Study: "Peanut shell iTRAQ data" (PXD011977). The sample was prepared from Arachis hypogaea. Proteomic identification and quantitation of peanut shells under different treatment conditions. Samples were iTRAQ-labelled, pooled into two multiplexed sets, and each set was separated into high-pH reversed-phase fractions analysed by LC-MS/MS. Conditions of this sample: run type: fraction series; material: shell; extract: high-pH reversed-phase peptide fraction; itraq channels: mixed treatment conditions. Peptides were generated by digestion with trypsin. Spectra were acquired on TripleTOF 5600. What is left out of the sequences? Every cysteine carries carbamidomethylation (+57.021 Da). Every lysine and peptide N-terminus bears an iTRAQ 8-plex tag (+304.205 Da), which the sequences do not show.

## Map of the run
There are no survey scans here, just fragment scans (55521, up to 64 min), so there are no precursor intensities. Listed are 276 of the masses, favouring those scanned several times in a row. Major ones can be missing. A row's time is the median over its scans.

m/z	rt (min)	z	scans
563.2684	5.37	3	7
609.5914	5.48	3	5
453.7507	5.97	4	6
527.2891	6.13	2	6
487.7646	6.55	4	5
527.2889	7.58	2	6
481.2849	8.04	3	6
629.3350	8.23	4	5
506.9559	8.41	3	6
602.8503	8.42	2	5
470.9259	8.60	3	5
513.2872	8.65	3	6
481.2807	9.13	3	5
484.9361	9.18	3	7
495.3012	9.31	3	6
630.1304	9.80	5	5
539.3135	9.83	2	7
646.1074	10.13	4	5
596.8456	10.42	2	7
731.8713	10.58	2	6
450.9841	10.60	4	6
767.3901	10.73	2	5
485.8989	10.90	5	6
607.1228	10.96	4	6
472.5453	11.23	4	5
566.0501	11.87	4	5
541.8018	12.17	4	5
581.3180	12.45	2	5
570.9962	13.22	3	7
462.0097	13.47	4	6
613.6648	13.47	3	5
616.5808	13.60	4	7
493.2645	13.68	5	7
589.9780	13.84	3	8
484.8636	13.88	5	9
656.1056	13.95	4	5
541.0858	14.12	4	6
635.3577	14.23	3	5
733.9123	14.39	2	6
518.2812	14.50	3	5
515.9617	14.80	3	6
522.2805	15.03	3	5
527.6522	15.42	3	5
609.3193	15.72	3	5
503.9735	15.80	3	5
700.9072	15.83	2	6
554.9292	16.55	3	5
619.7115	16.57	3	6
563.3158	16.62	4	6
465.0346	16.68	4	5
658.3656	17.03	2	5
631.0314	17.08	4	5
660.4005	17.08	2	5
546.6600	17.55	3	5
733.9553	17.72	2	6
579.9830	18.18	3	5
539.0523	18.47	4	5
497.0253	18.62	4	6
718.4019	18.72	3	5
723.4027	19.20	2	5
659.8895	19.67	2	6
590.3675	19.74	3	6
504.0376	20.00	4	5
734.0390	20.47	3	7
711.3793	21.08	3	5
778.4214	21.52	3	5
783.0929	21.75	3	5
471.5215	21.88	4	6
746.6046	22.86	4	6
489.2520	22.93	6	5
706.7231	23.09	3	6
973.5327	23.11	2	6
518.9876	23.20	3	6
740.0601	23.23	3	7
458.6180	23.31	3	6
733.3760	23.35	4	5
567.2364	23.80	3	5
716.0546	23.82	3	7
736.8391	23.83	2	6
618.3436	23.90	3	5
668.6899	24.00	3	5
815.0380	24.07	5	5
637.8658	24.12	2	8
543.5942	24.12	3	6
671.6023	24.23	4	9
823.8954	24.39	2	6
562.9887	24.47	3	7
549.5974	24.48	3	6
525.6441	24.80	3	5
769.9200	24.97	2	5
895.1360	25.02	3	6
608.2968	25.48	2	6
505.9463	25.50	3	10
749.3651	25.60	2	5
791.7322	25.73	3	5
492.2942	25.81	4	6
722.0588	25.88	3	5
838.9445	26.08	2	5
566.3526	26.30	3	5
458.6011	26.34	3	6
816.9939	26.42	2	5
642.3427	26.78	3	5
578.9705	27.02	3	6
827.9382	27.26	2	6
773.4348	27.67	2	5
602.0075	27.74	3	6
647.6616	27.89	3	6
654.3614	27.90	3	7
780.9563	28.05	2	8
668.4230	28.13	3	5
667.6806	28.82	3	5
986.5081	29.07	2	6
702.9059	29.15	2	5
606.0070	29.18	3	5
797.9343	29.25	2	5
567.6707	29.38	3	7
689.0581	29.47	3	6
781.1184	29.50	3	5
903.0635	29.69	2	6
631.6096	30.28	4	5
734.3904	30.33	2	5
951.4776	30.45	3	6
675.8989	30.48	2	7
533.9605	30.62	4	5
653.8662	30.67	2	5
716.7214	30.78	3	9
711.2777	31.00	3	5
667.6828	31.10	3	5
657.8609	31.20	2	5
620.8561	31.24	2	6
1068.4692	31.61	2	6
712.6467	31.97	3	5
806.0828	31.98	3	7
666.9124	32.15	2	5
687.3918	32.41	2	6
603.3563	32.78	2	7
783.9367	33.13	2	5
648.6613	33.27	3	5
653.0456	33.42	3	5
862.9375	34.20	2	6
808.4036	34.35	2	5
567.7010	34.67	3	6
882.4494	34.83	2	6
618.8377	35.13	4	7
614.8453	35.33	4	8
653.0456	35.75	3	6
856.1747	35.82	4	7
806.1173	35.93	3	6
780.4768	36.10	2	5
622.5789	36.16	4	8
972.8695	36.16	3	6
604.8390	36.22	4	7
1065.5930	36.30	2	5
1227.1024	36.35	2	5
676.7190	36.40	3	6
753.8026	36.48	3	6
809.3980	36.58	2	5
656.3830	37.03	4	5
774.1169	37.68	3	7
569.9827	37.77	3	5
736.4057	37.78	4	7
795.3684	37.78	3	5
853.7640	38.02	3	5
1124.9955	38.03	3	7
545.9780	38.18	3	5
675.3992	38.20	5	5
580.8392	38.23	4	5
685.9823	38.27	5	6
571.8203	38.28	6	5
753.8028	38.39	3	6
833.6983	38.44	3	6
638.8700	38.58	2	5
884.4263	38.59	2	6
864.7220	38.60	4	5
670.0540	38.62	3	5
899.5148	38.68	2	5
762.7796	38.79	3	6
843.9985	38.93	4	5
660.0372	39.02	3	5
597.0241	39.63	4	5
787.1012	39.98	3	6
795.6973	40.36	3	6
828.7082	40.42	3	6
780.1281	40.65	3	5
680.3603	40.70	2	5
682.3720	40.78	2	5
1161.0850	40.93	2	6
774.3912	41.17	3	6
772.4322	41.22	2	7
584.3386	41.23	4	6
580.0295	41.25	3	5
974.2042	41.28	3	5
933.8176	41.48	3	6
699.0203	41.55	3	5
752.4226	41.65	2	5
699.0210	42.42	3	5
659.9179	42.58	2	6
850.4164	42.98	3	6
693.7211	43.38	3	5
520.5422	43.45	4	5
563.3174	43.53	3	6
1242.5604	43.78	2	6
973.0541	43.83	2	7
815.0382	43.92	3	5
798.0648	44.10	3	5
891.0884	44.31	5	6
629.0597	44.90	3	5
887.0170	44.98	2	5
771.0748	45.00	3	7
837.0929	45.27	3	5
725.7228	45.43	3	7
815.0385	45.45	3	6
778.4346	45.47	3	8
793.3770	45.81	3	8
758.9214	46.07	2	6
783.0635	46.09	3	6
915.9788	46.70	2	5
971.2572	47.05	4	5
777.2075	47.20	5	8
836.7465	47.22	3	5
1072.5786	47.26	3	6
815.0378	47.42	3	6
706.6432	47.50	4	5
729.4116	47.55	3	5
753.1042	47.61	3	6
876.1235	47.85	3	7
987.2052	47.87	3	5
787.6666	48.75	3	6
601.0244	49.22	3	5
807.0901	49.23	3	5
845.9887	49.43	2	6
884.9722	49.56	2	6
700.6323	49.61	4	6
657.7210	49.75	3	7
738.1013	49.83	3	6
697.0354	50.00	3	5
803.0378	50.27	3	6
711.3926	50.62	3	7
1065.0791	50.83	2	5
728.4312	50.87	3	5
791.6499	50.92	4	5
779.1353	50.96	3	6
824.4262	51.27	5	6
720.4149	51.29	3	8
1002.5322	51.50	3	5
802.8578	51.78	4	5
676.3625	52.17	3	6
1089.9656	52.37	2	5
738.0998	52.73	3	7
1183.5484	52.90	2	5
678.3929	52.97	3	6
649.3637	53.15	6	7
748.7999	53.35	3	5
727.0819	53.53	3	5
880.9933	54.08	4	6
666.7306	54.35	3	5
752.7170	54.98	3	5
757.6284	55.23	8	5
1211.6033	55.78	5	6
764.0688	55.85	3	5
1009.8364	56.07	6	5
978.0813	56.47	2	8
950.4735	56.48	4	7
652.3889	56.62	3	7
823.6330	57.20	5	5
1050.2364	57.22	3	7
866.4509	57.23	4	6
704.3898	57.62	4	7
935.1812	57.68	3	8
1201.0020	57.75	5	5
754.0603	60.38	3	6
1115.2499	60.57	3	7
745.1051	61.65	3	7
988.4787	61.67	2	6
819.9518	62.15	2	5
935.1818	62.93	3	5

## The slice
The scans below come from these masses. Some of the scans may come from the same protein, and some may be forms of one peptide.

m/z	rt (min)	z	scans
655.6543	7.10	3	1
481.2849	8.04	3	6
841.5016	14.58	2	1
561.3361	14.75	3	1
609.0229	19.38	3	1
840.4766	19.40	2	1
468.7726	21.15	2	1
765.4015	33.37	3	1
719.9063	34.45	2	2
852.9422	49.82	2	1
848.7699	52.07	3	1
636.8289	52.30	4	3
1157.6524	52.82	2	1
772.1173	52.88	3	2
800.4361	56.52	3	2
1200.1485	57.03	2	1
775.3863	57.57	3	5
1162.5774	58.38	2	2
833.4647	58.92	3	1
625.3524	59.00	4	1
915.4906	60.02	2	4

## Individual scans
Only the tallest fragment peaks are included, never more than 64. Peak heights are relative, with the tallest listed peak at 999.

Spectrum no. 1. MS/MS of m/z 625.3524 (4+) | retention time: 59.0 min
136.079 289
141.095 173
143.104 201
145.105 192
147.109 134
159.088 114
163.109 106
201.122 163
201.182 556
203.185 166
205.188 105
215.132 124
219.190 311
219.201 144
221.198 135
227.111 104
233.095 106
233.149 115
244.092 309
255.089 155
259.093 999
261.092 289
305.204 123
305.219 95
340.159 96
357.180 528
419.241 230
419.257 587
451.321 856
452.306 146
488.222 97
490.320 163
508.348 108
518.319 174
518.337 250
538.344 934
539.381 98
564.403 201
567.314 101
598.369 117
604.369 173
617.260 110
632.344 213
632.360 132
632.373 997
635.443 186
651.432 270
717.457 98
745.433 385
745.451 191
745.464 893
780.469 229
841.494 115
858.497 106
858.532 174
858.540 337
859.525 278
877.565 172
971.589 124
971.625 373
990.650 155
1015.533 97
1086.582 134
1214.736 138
Peak assignments: 451.321 (y1), 538.344 (y2), 651.432 (y3), 780.469 (y4), 419.257 (b1), 518.319 (b2), 632.373 (b3), 745.451 (b4), 858.532 (b5), 971.625 (b6), 841.494 (b5-17), 490.320 (a2), 604.369 (a3), 717.457 (a4)
Sequences that fit:
* NVNLLIQDIMEMELSK: secure, 99%
From: Glycosyltransferase (Ahy_B06g084007, A0A444YR31)

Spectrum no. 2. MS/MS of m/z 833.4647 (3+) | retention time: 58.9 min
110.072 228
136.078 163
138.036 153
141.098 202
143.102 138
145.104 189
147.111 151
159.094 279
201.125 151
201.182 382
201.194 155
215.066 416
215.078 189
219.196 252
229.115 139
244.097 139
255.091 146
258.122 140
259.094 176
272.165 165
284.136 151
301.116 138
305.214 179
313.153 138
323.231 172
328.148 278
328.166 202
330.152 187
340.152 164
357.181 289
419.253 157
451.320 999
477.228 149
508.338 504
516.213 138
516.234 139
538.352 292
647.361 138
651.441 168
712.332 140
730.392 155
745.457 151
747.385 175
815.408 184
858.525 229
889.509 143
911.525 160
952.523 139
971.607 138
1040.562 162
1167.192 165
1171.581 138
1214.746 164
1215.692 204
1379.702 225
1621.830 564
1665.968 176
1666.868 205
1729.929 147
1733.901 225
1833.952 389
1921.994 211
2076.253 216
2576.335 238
Same neutral mass as scan 1, at another charge and at about the same time. The peaks in common include scan 1's b1, b4, b5, b6, y1, y2 and y3.
Peak assignments: 451.320 (y1), 538.352 (y2), 651.441 (y3), 911.525 (y5), 1040.562 (y6), 1171.581 (y7), 419.253 (b1), 745.457 (b4), 858.525 (b5), 971.607 (b6), 305.214 (whole tag)
Sequences that fit:
* NVNLLIQDIMEMELSK: secure, 99%
From: Glycosyltransferase (Ahy_B06g084007, A0A444YR31)

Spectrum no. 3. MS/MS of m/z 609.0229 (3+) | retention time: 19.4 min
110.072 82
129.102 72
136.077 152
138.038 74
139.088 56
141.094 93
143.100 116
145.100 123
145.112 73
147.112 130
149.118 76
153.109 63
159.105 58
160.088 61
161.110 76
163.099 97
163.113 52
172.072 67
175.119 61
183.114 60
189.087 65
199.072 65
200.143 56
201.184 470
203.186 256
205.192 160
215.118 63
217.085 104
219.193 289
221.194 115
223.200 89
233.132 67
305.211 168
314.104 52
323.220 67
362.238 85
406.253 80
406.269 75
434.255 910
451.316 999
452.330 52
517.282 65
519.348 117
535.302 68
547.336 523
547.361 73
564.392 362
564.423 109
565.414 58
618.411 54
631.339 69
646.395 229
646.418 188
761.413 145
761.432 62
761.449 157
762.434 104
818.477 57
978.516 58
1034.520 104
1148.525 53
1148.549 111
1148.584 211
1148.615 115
Peak assignments: 451.316 (y1), 564.392 (y2), 434.255 (b1), 547.336 (b2), 646.418 (b3), 761.432 (b4), 1034.520 (b7), 1148.584 (b8), 631.339 (y9-17(2+)), 406.253 (a1), 519.348 (a2), 618.411 (a3), 172.072 (int(GN)), 305.211 (whole tag)
Sequences that fit:
* ELVDTDGNLIK: secure, 99%
From: Kunitz-type trypsin inhibitor (Ahy_B09g095435, A0A444XDS8)

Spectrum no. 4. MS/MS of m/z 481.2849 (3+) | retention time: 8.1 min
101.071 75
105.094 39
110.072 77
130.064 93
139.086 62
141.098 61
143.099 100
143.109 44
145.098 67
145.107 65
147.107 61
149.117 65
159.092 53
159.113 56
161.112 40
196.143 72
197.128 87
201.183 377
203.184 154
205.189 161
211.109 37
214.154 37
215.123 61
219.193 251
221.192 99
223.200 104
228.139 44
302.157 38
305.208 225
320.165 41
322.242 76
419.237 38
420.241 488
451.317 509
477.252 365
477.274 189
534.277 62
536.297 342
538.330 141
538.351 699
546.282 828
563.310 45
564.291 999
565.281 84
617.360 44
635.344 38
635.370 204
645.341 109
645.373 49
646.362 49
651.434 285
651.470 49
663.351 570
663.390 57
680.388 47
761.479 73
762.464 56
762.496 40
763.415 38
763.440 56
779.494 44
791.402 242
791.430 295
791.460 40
Peak assignments: 451.317 (y1), 538.351 (y2), 651.434 (y3), 779.494 (y4), 420.241 (b1), 477.252 (b2), 564.291 (b3), 663.351 (b4), 791.430 (b5), 761.479 (y4-18), 762.464 (y4-17), 546.282 (b3-18), 645.341 (b4-18), 536.297 (a3), 635.370 (a4), 101.071 (Q immonium)
Sequences that fit:
* DGSVQLSK: secure, 99%
From: DUF985 domain-containing protein (Ahy_B04g068900, A0A444ZB05)

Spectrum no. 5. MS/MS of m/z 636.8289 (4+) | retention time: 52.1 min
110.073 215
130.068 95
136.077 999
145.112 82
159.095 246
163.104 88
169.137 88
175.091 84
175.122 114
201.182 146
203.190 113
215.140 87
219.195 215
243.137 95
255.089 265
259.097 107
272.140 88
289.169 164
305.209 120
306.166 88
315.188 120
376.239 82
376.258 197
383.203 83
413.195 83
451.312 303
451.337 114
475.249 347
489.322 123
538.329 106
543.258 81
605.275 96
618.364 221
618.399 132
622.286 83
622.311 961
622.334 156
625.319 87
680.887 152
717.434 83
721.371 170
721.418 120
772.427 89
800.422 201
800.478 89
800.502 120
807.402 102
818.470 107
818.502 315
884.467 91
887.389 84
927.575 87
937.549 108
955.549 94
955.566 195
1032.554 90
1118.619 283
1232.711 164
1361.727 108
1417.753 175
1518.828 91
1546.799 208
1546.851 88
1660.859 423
Peak assignments: 175.122 (y1), 475.249 (y4), 622.311 (y5), 721.371 (y6), 717.434 (b4), 818.502 (b5), 955.549 (b6), 1118.619 (b7), 680.887 (b9(2+)), 1417.753 (b10), 1546.799 (b11), 1660.859 (b12), 272.140 (y3-17), 605.275 (y5-17), 800.478 (b5-18), 937.549 (b6-18), 215.140 (int(LE-28)), 243.137 (int(LE)), 543.258 (int(HYLE)), 110.073 (H immonium), 136.077 (Y immonium)
Sequences that fit:
* ALEVTHYLEGENYVFWGGR: secure, 99%
From: Xylose isomerase (Ahy_B03g064806, A0A445A0D9)

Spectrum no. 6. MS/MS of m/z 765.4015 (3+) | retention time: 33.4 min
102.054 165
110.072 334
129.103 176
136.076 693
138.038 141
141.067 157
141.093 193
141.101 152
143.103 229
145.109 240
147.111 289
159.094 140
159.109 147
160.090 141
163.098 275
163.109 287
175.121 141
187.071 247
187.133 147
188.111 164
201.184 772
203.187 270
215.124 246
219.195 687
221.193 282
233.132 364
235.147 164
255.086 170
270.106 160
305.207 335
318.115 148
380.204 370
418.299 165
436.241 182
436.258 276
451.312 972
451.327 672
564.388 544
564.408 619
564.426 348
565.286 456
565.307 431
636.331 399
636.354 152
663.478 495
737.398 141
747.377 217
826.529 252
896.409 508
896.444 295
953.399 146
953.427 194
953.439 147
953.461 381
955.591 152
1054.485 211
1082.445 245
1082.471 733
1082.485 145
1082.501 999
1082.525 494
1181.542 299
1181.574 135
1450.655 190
Peak assignments: 451.312 (y1), 564.408 (y2), 663.478 (y3), 826.529 (y4), 955.591 (y5), 436.258 (b1), 565.286 (b2), 636.331 (b3), 896.409 (b5), 953.439 (b6), 1082.485 (b7), 1181.542 (b8), 747.377 (b4-18), 1450.655 (b11-18), 1054.485 (a7), 102.054 (E immonium), 136.076 (Y immonium)
Sequences that fit:
* MEAEMGEVGTEYVLK: secure, 99%
From: soluble epoxide hydrolase (Ahy_B08g089701, A0A444XYN2)

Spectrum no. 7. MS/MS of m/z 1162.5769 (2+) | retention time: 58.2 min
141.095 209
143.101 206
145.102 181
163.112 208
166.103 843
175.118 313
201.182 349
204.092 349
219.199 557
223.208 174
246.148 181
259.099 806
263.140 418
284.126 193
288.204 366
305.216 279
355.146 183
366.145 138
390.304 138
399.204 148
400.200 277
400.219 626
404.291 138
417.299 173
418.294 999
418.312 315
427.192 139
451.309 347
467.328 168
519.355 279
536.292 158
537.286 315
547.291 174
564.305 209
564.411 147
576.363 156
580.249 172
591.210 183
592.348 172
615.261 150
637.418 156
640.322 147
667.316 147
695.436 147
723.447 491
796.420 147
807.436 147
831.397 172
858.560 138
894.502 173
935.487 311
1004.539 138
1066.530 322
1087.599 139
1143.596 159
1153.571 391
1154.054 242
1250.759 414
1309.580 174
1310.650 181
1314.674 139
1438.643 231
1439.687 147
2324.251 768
Peak assignments: 175.118 (y1), 288.204 (y2), 564.305 (y4), 935.487 (y7), 1066.530 (y8), 1309.580 (y10), 1438.643 (y11), 418.294 (b1), 519.355 (b2), 576.363 (b3), 723.447 (b4), 400.219 (y3-17), 547.291 (y4-17), 390.304 (a1), 695.436 (a4), 1153.571 (p-18(2+)), 1154.054 (p-17(2+))
Sequences that fit:
* LTGFYENEMQGWFEIR: secure, 99%
From: a variant or close relative of Kunitz-type trypsin inhibitor (Ahy_B09g095435, A0A444XDS8)

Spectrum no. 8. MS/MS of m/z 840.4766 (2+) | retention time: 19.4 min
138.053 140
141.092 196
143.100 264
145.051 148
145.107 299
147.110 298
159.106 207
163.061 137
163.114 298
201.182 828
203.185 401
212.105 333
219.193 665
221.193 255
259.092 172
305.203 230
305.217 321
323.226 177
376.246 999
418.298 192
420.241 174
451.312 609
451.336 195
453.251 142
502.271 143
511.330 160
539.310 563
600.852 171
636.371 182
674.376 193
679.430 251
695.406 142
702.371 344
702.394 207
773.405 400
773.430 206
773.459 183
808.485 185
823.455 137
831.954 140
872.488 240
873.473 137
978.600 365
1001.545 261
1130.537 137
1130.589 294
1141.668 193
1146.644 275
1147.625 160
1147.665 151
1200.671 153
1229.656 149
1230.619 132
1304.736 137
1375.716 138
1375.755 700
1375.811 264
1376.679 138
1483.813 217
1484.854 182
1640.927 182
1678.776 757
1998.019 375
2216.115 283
Peak assignments: 451.312 (y1), 679.430 (y3), 808.485 (y4), 376.246 (b1), 539.310 (b2), 702.371 (b3), 773.405 (b4), 872.488 (b5), 1130.589 (b7), 1229.656 (b8), 674.376 (a3), 831.954 (p-17(2+))
Sequences that fit:
* AYYAVEEVK: secure, 99%
From: MPN domain-containing protein (Ahy_A07g031978, A0A445C5K9)

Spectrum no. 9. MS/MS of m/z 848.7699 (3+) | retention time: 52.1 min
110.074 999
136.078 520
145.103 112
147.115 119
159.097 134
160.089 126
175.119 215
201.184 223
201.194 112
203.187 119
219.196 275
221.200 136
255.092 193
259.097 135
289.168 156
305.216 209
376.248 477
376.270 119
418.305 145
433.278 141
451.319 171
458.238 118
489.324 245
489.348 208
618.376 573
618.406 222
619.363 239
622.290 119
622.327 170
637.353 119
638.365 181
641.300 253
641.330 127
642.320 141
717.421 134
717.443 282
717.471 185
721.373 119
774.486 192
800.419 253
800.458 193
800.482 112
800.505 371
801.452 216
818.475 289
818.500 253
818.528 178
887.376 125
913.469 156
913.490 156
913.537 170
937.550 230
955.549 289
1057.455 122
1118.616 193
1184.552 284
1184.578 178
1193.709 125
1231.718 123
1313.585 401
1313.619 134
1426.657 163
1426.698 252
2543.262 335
The same neutral mass as scan 5, in a different charge state and at about the same time. Shared peaks include that scan's b4, b5, b6, b7, y1 and y6.
Peak assignments: 175.119 (y1), 721.373 (y6), 1184.552 (y10), 1313.585 (y11), 1426.657 (y12), 376.248 (b1), 489.324 (b2), 618.376 (b3), 717.443 (b4), 818.500 (b5), 955.549 (b6), 1118.616 (b7), 1231.718 (b8), 800.482 (b5-18), 937.550 (b6-18), 110.074 (H immonium), 136.078 (Y immonium)
Sequences that fit:
* ALEVTHYLEGENYVFWGGR: secure, 99%
From: Xylose isomerase (Ahy_B03g064806, A0A445A0D9)

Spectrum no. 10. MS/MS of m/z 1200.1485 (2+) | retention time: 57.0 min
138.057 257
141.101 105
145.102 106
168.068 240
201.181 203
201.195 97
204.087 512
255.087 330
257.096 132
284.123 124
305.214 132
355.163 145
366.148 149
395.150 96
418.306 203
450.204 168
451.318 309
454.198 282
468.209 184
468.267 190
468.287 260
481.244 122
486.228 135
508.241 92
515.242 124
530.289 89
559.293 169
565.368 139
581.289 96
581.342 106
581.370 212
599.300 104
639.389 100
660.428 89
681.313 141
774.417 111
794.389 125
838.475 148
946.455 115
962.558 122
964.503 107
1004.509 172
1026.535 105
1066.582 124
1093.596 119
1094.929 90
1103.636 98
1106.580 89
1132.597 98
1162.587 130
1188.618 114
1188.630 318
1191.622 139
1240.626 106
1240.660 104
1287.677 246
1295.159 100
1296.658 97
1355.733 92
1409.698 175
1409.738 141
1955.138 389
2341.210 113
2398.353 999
Peak assignments: 451.318 (y1), 639.389 (y3), 1103.636 (y7), 468.267 (b1), 581.370 (b2), 838.475 (b5), 1066.582 (b7), 1296.658 (b9), 1191.622 (p-17(2+)), 305.214 (whole tag)
Sequences that fit:
* YIAGELDMVYTSLGMK: probable, 90%
From: soluble epoxide hydrolase (Ahy_B08g089701, A0A444XYN2)

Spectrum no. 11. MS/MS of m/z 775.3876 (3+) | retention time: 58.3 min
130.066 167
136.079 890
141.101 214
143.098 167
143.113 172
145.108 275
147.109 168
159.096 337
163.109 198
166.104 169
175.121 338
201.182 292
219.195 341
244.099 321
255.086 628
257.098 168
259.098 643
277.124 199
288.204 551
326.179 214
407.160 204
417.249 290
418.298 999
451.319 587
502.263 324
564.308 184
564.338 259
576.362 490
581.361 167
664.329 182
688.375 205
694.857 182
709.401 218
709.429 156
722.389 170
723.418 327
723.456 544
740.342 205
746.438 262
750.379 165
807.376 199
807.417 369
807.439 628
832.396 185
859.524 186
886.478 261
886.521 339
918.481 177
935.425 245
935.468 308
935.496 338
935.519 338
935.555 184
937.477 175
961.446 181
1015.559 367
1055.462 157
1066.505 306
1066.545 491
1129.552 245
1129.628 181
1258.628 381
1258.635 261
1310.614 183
Same neutral mass as scan 7, at another charge and at about the same time. Shared peaks include scan 7's b1, b3, y1, y2, y4 and y7.
Peak assignments: 175.121 (y1), 288.204 (y2), 417.249 (y3), 564.308 (y4), 750.379 (y5), 807.417 (y6), 935.468 (y7), 1066.505 (y8), 418.298 (b1), 576.362 (b3), 1015.559 (b6), 1258.628 (b8), 407.160 (int(YEN)), 136.079 (Y immonium)
Sequences that fit:
* LTGFYENEMQGWFEIR: secure, 99%
From: a variant or close relative of Kunitz-type trypsin inhibitor (Ahy_B09g095435, A0A444XDS8)

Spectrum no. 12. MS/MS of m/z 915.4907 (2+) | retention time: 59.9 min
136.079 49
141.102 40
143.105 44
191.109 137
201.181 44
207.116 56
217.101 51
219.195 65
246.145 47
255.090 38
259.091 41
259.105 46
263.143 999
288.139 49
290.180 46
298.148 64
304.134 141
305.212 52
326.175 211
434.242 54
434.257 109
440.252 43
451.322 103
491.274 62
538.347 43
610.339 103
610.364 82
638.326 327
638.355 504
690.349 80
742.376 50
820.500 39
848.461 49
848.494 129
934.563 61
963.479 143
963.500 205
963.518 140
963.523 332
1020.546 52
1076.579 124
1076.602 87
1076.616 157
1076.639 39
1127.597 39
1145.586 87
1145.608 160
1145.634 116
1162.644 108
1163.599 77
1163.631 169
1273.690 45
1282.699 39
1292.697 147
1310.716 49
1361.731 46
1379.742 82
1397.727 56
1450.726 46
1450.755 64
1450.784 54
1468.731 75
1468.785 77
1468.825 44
Peak assignments: 263.143 (y2), 434.257 (b1), 491.274 (b2), 638.355 (b3), 848.494 (b5), 963.518 (b6), 1076.602 (b7), 1163.631 (b8), 1310.716 (b9), 1397.727 (b10), 1468.785 (b11), 1145.608 (b8-18), 1292.697 (b9-18), 1379.742 (b10-18), 1450.755 (b11-18), 610.339 (a3), 820.500 (a5), 326.175 (int(PLD))
Sequences that fit:
* EGFPLDLSFSAVPF: secure, 99%
From: Kunitz-type trypsin inhibitor (Ahy_B09g095435, A0A444XDS8)

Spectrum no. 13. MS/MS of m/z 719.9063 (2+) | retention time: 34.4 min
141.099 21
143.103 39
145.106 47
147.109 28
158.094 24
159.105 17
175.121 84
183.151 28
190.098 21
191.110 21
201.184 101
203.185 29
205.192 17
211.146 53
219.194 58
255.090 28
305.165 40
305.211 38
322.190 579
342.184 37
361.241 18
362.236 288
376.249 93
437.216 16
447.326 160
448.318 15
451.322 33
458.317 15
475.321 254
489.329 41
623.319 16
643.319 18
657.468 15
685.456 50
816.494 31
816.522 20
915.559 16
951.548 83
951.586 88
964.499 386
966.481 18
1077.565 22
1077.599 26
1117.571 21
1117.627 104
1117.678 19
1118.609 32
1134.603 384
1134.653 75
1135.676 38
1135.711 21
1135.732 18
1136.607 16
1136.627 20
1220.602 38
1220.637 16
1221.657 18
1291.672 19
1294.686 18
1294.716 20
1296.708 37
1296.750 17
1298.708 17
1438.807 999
Peak assignments: 175.121 (y1), 322.190 (y2), 437.216 (y3), 623.319 (y5), 964.499 (y8), 1077.565 (y9), 362.236 (b1), 475.321 (b2), 685.456 (b4), 816.494 (b5), 915.559 (b6), 1117.627 (b8), 158.094 (y1-17), 305.165 (y2-17), 447.326 (a2), 1438.807 (p), 183.151 (int(LP-28)), 211.146 (int(LP)), 342.184 (int(PLM)), 643.319 (int(PLMVSD))
Sequences that fit:
* GLPLMVSDFR: secure, 99%
From: UDP-glucuronate decarboxylase (Ahy_A02g005030, A0A445E5X8)

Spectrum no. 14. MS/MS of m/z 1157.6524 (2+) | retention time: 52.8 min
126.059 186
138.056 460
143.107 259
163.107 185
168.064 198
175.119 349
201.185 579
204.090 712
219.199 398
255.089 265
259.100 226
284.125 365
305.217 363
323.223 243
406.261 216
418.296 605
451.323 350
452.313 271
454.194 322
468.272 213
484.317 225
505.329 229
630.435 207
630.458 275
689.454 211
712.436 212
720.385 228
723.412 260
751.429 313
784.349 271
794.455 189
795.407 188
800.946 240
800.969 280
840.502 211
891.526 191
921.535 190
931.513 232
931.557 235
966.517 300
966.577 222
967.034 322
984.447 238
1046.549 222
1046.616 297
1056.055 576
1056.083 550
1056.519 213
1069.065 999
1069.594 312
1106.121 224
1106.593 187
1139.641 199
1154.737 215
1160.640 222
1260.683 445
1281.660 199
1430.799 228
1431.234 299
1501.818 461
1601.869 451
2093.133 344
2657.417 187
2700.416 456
Peak assignments: 451.323 (y1), 712.436 (y3), 418.296 (b1), 630.458 (b3), 1046.616 (b7), 1160.640 (b8), 305.217 (whole tag)
Sequences that fit:
* LLVATEDNPFVVNFK: probable, 90%
From: a variant or close relative of Kunitz-type trypsin inhibitor (Ahy_B09g095435, A0A444XDS8)

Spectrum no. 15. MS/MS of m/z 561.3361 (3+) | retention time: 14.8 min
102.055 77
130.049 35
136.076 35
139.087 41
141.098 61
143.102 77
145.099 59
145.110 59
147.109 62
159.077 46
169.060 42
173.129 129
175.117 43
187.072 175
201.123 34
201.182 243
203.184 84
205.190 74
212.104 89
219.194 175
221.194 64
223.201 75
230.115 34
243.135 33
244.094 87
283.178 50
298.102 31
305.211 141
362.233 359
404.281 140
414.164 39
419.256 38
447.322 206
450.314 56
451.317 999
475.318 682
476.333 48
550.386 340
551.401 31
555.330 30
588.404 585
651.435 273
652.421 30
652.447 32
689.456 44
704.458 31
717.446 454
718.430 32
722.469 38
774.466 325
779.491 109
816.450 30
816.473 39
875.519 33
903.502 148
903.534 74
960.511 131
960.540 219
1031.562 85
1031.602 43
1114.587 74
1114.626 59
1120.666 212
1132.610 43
Peak assignments: 451.317 (y1), 550.386 (y2), 651.435 (y3), 722.469 (y4), 779.491 (y5), 362.233 (b1), 475.318 (b2), 588.404 (b3), 717.446 (b4), 774.466 (b5), 903.502 (b6), 960.540 (b7), 1031.562 (b8), 1132.610 (b9), 704.458 (y4-18), 1114.587 (b9-18), 447.322 (a2), 555.330 (p-18(3+)), 159.077 (int(EG-28)), 169.060 (int(EG-18)), 173.129 (int(TV-28)), 187.072 (int(EG)), 201.123 (int(TV)), 212.104 (int(GAT-18)), 230.115 (int(GAT)), 243.135 (int(LE)), 244.094 (int(GEG)), 102.055 (E immonium), 305.211 (whole tag)
Sequences that fit:
* GLLEGEGATVK: secure, 99%
From: Kunitz-type trypsin inhibitor (Ahy_B09g095435, A0A444XDS8)

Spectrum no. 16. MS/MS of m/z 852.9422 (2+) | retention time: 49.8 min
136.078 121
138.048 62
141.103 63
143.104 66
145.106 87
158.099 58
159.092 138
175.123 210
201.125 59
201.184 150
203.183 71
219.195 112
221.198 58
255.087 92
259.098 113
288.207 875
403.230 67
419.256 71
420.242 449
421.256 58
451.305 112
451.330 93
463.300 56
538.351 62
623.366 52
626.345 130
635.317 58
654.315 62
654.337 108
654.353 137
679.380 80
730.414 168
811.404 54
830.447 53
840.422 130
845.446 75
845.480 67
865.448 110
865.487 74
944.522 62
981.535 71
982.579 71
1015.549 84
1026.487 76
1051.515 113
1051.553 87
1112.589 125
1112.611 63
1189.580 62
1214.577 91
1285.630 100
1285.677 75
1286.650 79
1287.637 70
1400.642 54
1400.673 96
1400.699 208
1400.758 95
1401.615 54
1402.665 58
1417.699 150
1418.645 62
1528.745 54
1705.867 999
Peak assignments: 288.207 (y2), 403.230 (y3), 679.380 (y5), 865.448 (y6), 1051.553 (y7), 1214.577 (y8), 1285.630 (y9), 420.242 (b1), 654.337 (b3), 840.422 (b4), 1026.487 (b5), 1189.580 (b6), 1417.699 (b8), 626.345 (a3), 136.078 (Y immonium), 159.092 (W immonium)
Sequences that fit:
* DAYWWYLDLR: secure, 99%
From: asparagine--tRNA ligase (Ahy_A01g002875, A0A445ES10)

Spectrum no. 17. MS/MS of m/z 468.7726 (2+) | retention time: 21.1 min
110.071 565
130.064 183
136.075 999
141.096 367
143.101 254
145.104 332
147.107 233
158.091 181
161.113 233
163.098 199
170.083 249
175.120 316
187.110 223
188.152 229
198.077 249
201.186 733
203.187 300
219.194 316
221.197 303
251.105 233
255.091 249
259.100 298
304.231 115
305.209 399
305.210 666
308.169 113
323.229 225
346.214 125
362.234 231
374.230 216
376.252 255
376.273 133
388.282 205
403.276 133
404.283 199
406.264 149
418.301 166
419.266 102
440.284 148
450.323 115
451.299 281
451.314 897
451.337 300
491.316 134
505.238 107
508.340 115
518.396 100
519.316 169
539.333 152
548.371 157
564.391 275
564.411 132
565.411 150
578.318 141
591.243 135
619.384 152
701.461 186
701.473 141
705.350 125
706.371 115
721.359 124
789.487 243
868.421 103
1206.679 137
Peak assignments: no ion series assigned
Sequences that fit: no peptide assigned

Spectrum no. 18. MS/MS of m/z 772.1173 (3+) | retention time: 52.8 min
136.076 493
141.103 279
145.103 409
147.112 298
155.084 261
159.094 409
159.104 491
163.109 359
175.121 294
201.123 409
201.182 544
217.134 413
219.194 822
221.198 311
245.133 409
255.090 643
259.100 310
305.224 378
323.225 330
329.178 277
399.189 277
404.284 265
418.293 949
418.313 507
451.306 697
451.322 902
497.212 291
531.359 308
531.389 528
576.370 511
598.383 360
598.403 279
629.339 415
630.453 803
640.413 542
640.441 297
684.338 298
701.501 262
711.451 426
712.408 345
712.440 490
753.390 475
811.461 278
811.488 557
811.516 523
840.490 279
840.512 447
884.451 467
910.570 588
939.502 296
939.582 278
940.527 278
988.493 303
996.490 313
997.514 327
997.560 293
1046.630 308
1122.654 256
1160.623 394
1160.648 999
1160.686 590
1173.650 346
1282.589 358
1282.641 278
Same neutral mass as scan 14, at another charge and at about the same time. The peaks in common include that scan's b1, b3, b8, y1 and y3.
Peak assignments: 451.322 (y1), 598.383 (y2), 712.440 (y3), 811.488 (y4), 910.570 (y5), 418.293 (b1), 531.389 (b2), 630.453 (b3), 1160.648 (b8), 940.527 (y14-17(2+))
Sequences that fit:
* LLVATEDNPFVVNFK: secure, 99%
From: a variant or close relative of Kunitz-type trypsin inhibitor (Ahy_B09g095435, A0A444XDS8)

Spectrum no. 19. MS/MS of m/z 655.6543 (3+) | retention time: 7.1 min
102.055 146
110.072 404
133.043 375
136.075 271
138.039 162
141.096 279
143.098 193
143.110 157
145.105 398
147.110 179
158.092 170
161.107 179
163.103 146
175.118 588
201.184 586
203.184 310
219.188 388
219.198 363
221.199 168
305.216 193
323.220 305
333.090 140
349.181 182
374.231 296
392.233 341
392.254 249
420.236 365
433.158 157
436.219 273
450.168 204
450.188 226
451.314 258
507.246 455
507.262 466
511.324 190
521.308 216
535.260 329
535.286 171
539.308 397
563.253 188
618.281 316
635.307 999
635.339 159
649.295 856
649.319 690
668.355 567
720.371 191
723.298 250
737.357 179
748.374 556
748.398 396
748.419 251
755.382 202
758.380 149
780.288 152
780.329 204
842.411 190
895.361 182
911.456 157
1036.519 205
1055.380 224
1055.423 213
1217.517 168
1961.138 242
Peak assignments: 175.118 (y1), 349.181 (y3), 436.219 (y4), 507.246 (y5), 635.307 (y6), 748.398 (y7), 1036.519 (y10), 649.295 (y13(2+)), 539.308 (b2), 668.355 (b3), 755.382 (b4), 842.411 (b5), 158.092 (y1-17), 618.281 (y6-17), 521.308 (b2-18), 911.456 (b6-18), 511.324 (a2), 102.055 (E immonium)
Sequences that fit:
* SFESSSSSNIQASSSR: secure, 99%
From: Transcription factor 25 (Ahy_B02g057746, A0A445ACU7)

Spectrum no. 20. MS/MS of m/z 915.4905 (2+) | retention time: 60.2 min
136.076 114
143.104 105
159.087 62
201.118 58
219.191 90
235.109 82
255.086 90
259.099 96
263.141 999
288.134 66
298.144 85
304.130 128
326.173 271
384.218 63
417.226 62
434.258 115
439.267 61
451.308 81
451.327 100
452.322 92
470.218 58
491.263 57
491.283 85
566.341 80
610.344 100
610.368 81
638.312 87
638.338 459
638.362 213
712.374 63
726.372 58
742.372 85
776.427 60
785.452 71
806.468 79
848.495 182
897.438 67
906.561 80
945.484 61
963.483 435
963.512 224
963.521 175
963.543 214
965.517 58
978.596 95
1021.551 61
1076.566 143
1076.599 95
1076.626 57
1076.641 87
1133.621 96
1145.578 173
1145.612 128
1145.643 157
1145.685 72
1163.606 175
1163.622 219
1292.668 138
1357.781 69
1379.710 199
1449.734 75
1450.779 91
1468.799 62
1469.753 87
The same precursor as scan 12 and at about the same time. The peaks in common include scan 12's b1, b2, b5, b6, b7, b8, b11 and y2.
Peak assignments: 263.141 (y2), 434.258 (b1), 491.283 (b2), 638.338 (b3), 848.495 (b5), 963.512 (b6), 1076.599 (b7), 1163.622 (b8), 1468.799 (b11), 945.484 (b6-18), 1145.612 (b8-18), 1292.668 (b9-18), 1379.710 (b10-18), 1450.779 (b11-18), 610.344 (a3), 326.173 (int(PLD))
Sequences that fit:
* EGFPLDLSFSAVPF: secure, 99%
From: Kunitz-type trypsin inhibitor (Ahy_B09g095435, A0A444XDS8)

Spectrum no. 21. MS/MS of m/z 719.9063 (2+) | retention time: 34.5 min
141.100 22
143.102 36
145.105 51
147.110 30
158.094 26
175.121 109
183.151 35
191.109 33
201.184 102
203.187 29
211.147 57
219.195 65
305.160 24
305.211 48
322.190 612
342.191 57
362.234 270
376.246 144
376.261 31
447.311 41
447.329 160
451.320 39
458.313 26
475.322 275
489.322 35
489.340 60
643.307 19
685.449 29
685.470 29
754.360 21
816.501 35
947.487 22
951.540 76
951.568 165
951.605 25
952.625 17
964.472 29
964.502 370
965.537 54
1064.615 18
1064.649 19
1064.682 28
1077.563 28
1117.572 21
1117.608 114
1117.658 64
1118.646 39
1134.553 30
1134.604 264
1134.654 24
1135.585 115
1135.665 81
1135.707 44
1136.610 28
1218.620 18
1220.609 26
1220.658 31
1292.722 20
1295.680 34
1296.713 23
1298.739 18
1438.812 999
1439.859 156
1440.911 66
Same precursor as scan 13 and at about the same time. Shared peaks include that scan's b2, b4, b5, b8, y1, y2, y8 and y9.
Peak assignments: 175.121 (y1), 322.190 (y2), 754.360 (y6), 964.502 (y8), 1077.563 (y9), 362.234 (b1), 475.322 (b2), 685.449 (b4), 816.501 (b5), 1117.608 (b8), 158.094 (y1-17), 305.160 (y2-17), 947.487 (y8-17), 447.329 (a2), 1438.812 (p)
Sequences that fit:
* GLPLMVSDFR: secure, 99%
From: UDP-glucuronate decarboxylase (Ahy_A02g005030, A0A445E5X8)

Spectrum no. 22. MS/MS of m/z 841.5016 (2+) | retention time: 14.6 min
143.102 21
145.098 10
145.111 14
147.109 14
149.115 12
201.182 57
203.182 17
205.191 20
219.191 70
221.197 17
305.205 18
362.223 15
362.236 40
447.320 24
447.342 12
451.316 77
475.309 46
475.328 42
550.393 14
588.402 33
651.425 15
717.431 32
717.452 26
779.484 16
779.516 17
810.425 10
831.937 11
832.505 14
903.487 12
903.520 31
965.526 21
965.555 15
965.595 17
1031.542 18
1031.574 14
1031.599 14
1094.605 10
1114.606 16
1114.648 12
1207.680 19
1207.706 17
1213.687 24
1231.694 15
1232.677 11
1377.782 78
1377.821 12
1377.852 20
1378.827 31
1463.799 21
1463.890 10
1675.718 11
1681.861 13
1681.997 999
Same neutral mass as scan 15, at another charge and at about the same time. The peaks in common include scan 15's b3, b4, b6, b8, y1, y2, y3 and y5.
Peak assignments: 451.316 (y1), 550.393 (y2), 651.425 (y3), 779.484 (y5), 965.555 (y7), 1094.605 (y8), 1207.680 (y9), 362.236 (b1), 475.309 (b2), 588.402 (b3), 717.452 (b4), 903.520 (b6), 1031.574 (b8), 1231.694 (b10), 1114.606 (b9-18), 1213.687 (b10-18), 447.320 (a2), 832.505 (p-18(2+)), 1681.997 (p)
Sequences that fit:
* GLLEGEGATVK: secure, 99%
From: Kunitz-type trypsin inhibitor (Ahy_B09g095435, A0A444XDS8)

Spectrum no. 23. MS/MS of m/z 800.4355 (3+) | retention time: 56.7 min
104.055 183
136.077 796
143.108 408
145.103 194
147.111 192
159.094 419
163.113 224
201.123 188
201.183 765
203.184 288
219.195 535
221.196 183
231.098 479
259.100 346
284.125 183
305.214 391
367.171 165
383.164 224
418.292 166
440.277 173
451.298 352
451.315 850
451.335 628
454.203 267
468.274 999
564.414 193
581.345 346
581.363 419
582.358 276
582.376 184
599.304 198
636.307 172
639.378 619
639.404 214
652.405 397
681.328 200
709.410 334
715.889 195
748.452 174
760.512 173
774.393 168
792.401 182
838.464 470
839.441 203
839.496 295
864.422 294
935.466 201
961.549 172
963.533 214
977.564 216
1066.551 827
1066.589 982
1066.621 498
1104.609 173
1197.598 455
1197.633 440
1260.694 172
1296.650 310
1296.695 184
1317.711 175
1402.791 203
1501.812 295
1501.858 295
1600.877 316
Same neutral mass as scan 10, in a different charge state and at about the same time. The peaks in common include scan 10's b1, b2, b5, b7, y1 and y3.
Peak assignments: 451.315 (y1), 582.358 (y2), 639.378 (y3), 839.496 (y5), 468.274 (b1), 581.363 (b2), 652.405 (b3), 709.410 (b4), 838.464 (b5), 1066.589 (b7), 1197.598 (b8), 1296.695 (b9), 440.277 (a1), 104.055 (M immonium), 136.077 (Y immonium), 305.214 (whole tag)
Sequences that fit:
* YIAGELDMVYTSLGMK: secure, 99%
From: soluble epoxide hydrolase (Ahy_B08g089701, A0A444XYN2)

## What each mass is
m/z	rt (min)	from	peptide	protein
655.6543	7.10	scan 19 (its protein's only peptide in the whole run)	SFESSSSSNIQASSSR	Transcription factor 25 (A0A445ACU7) (rests on one peptide)
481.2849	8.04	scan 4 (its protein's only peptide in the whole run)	DGSVQLSK	DUF985 domain-containing protein (A0A444ZB05) (rests on one peptide)
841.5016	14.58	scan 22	GLLEGEGATVK	Kunitz-type trypsin inhibitor (A0A444XDS8)
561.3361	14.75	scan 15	GLLEGEGATVK	Kunitz-type trypsin inhibitor (A0A444XDS8)
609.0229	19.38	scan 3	ELVDTDGNLIK	Kunitz-type trypsin inhibitor (A0A444XDS8)
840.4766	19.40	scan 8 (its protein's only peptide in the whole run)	AYYAVEEVK	MPN domain-containing protein (A0A445C5K9) (rests on one peptide)
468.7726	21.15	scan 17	not assigned	-
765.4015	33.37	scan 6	MEAEMGEVGTEYVLK	soluble epoxide hydrolase (A0A444XYN2)
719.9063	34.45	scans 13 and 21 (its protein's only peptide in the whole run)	GLPLMVSDFR	UDP-glucuronate decarboxylase (A0A445E5X8) (rests on one peptide)
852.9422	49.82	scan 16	DAYWWYLDLR	asparagine--tRNA ligase (A0A445ES10)
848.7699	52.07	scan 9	ALEVTHYLEGENYVFWGGR	Xylose isomerase (A0A445A0D9)
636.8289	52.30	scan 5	ALEVTHYLEGENYVFWGGR	Xylose isomerase (A0A445A0D9)
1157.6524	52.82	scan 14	LLVATEDNPFVVNFK	a variant or close relative of Kunitz-type trypsin inhibitor (A0A444XDS8)
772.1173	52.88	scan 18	LLVATEDNPFVVNFK	a variant or close relative of Kunitz-type trypsin inhibitor (A0A444XDS8)
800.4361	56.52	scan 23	YIAGELDMVYTSLGMK	soluble epoxide hydrolase (A0A444XYN2)
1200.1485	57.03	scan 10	YIAGELDMVYTSLGMK	soluble epoxide hydrolase (A0A444XYN2)
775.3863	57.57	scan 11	LTGFYENEMQGWFEIR	a variant or close relative of Kunitz-type trypsin inhibitor (A0A444XDS8)
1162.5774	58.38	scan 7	LTGFYENEMQGWFEIR	a variant or close relative of Kunitz-type trypsin inhibitor (A0A444XDS8)
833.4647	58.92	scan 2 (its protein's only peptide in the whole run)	NVNLLIQDIMEMELSK	Glycosyltransferase (A0A444YR31) (rests on one peptide)
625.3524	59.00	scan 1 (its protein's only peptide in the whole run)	NVNLLIQDIMEMELSK	Glycosyltransferase (A0A444YR31) (rests on one peptide)
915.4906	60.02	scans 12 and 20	EGFPLDLSFSAVPF	Kunitz-type trypsin inhibitor (A0A444XDS8)

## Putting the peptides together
- Scans 3, 7, 11, 12, 14, 15, 18, 20 and 22: 5 peptides of Kunitz-type trypsin inhibitor (Ahy_B09g095435, A0A444XDS8) or of its close relatives.
- Scans 6, 10 and 23: 2 peptides of soluble epoxide hydrolase (Ahy_B08g089701, A0A444XYN2). These scans cover residues 160-174 and 256-271 of its 318 residues.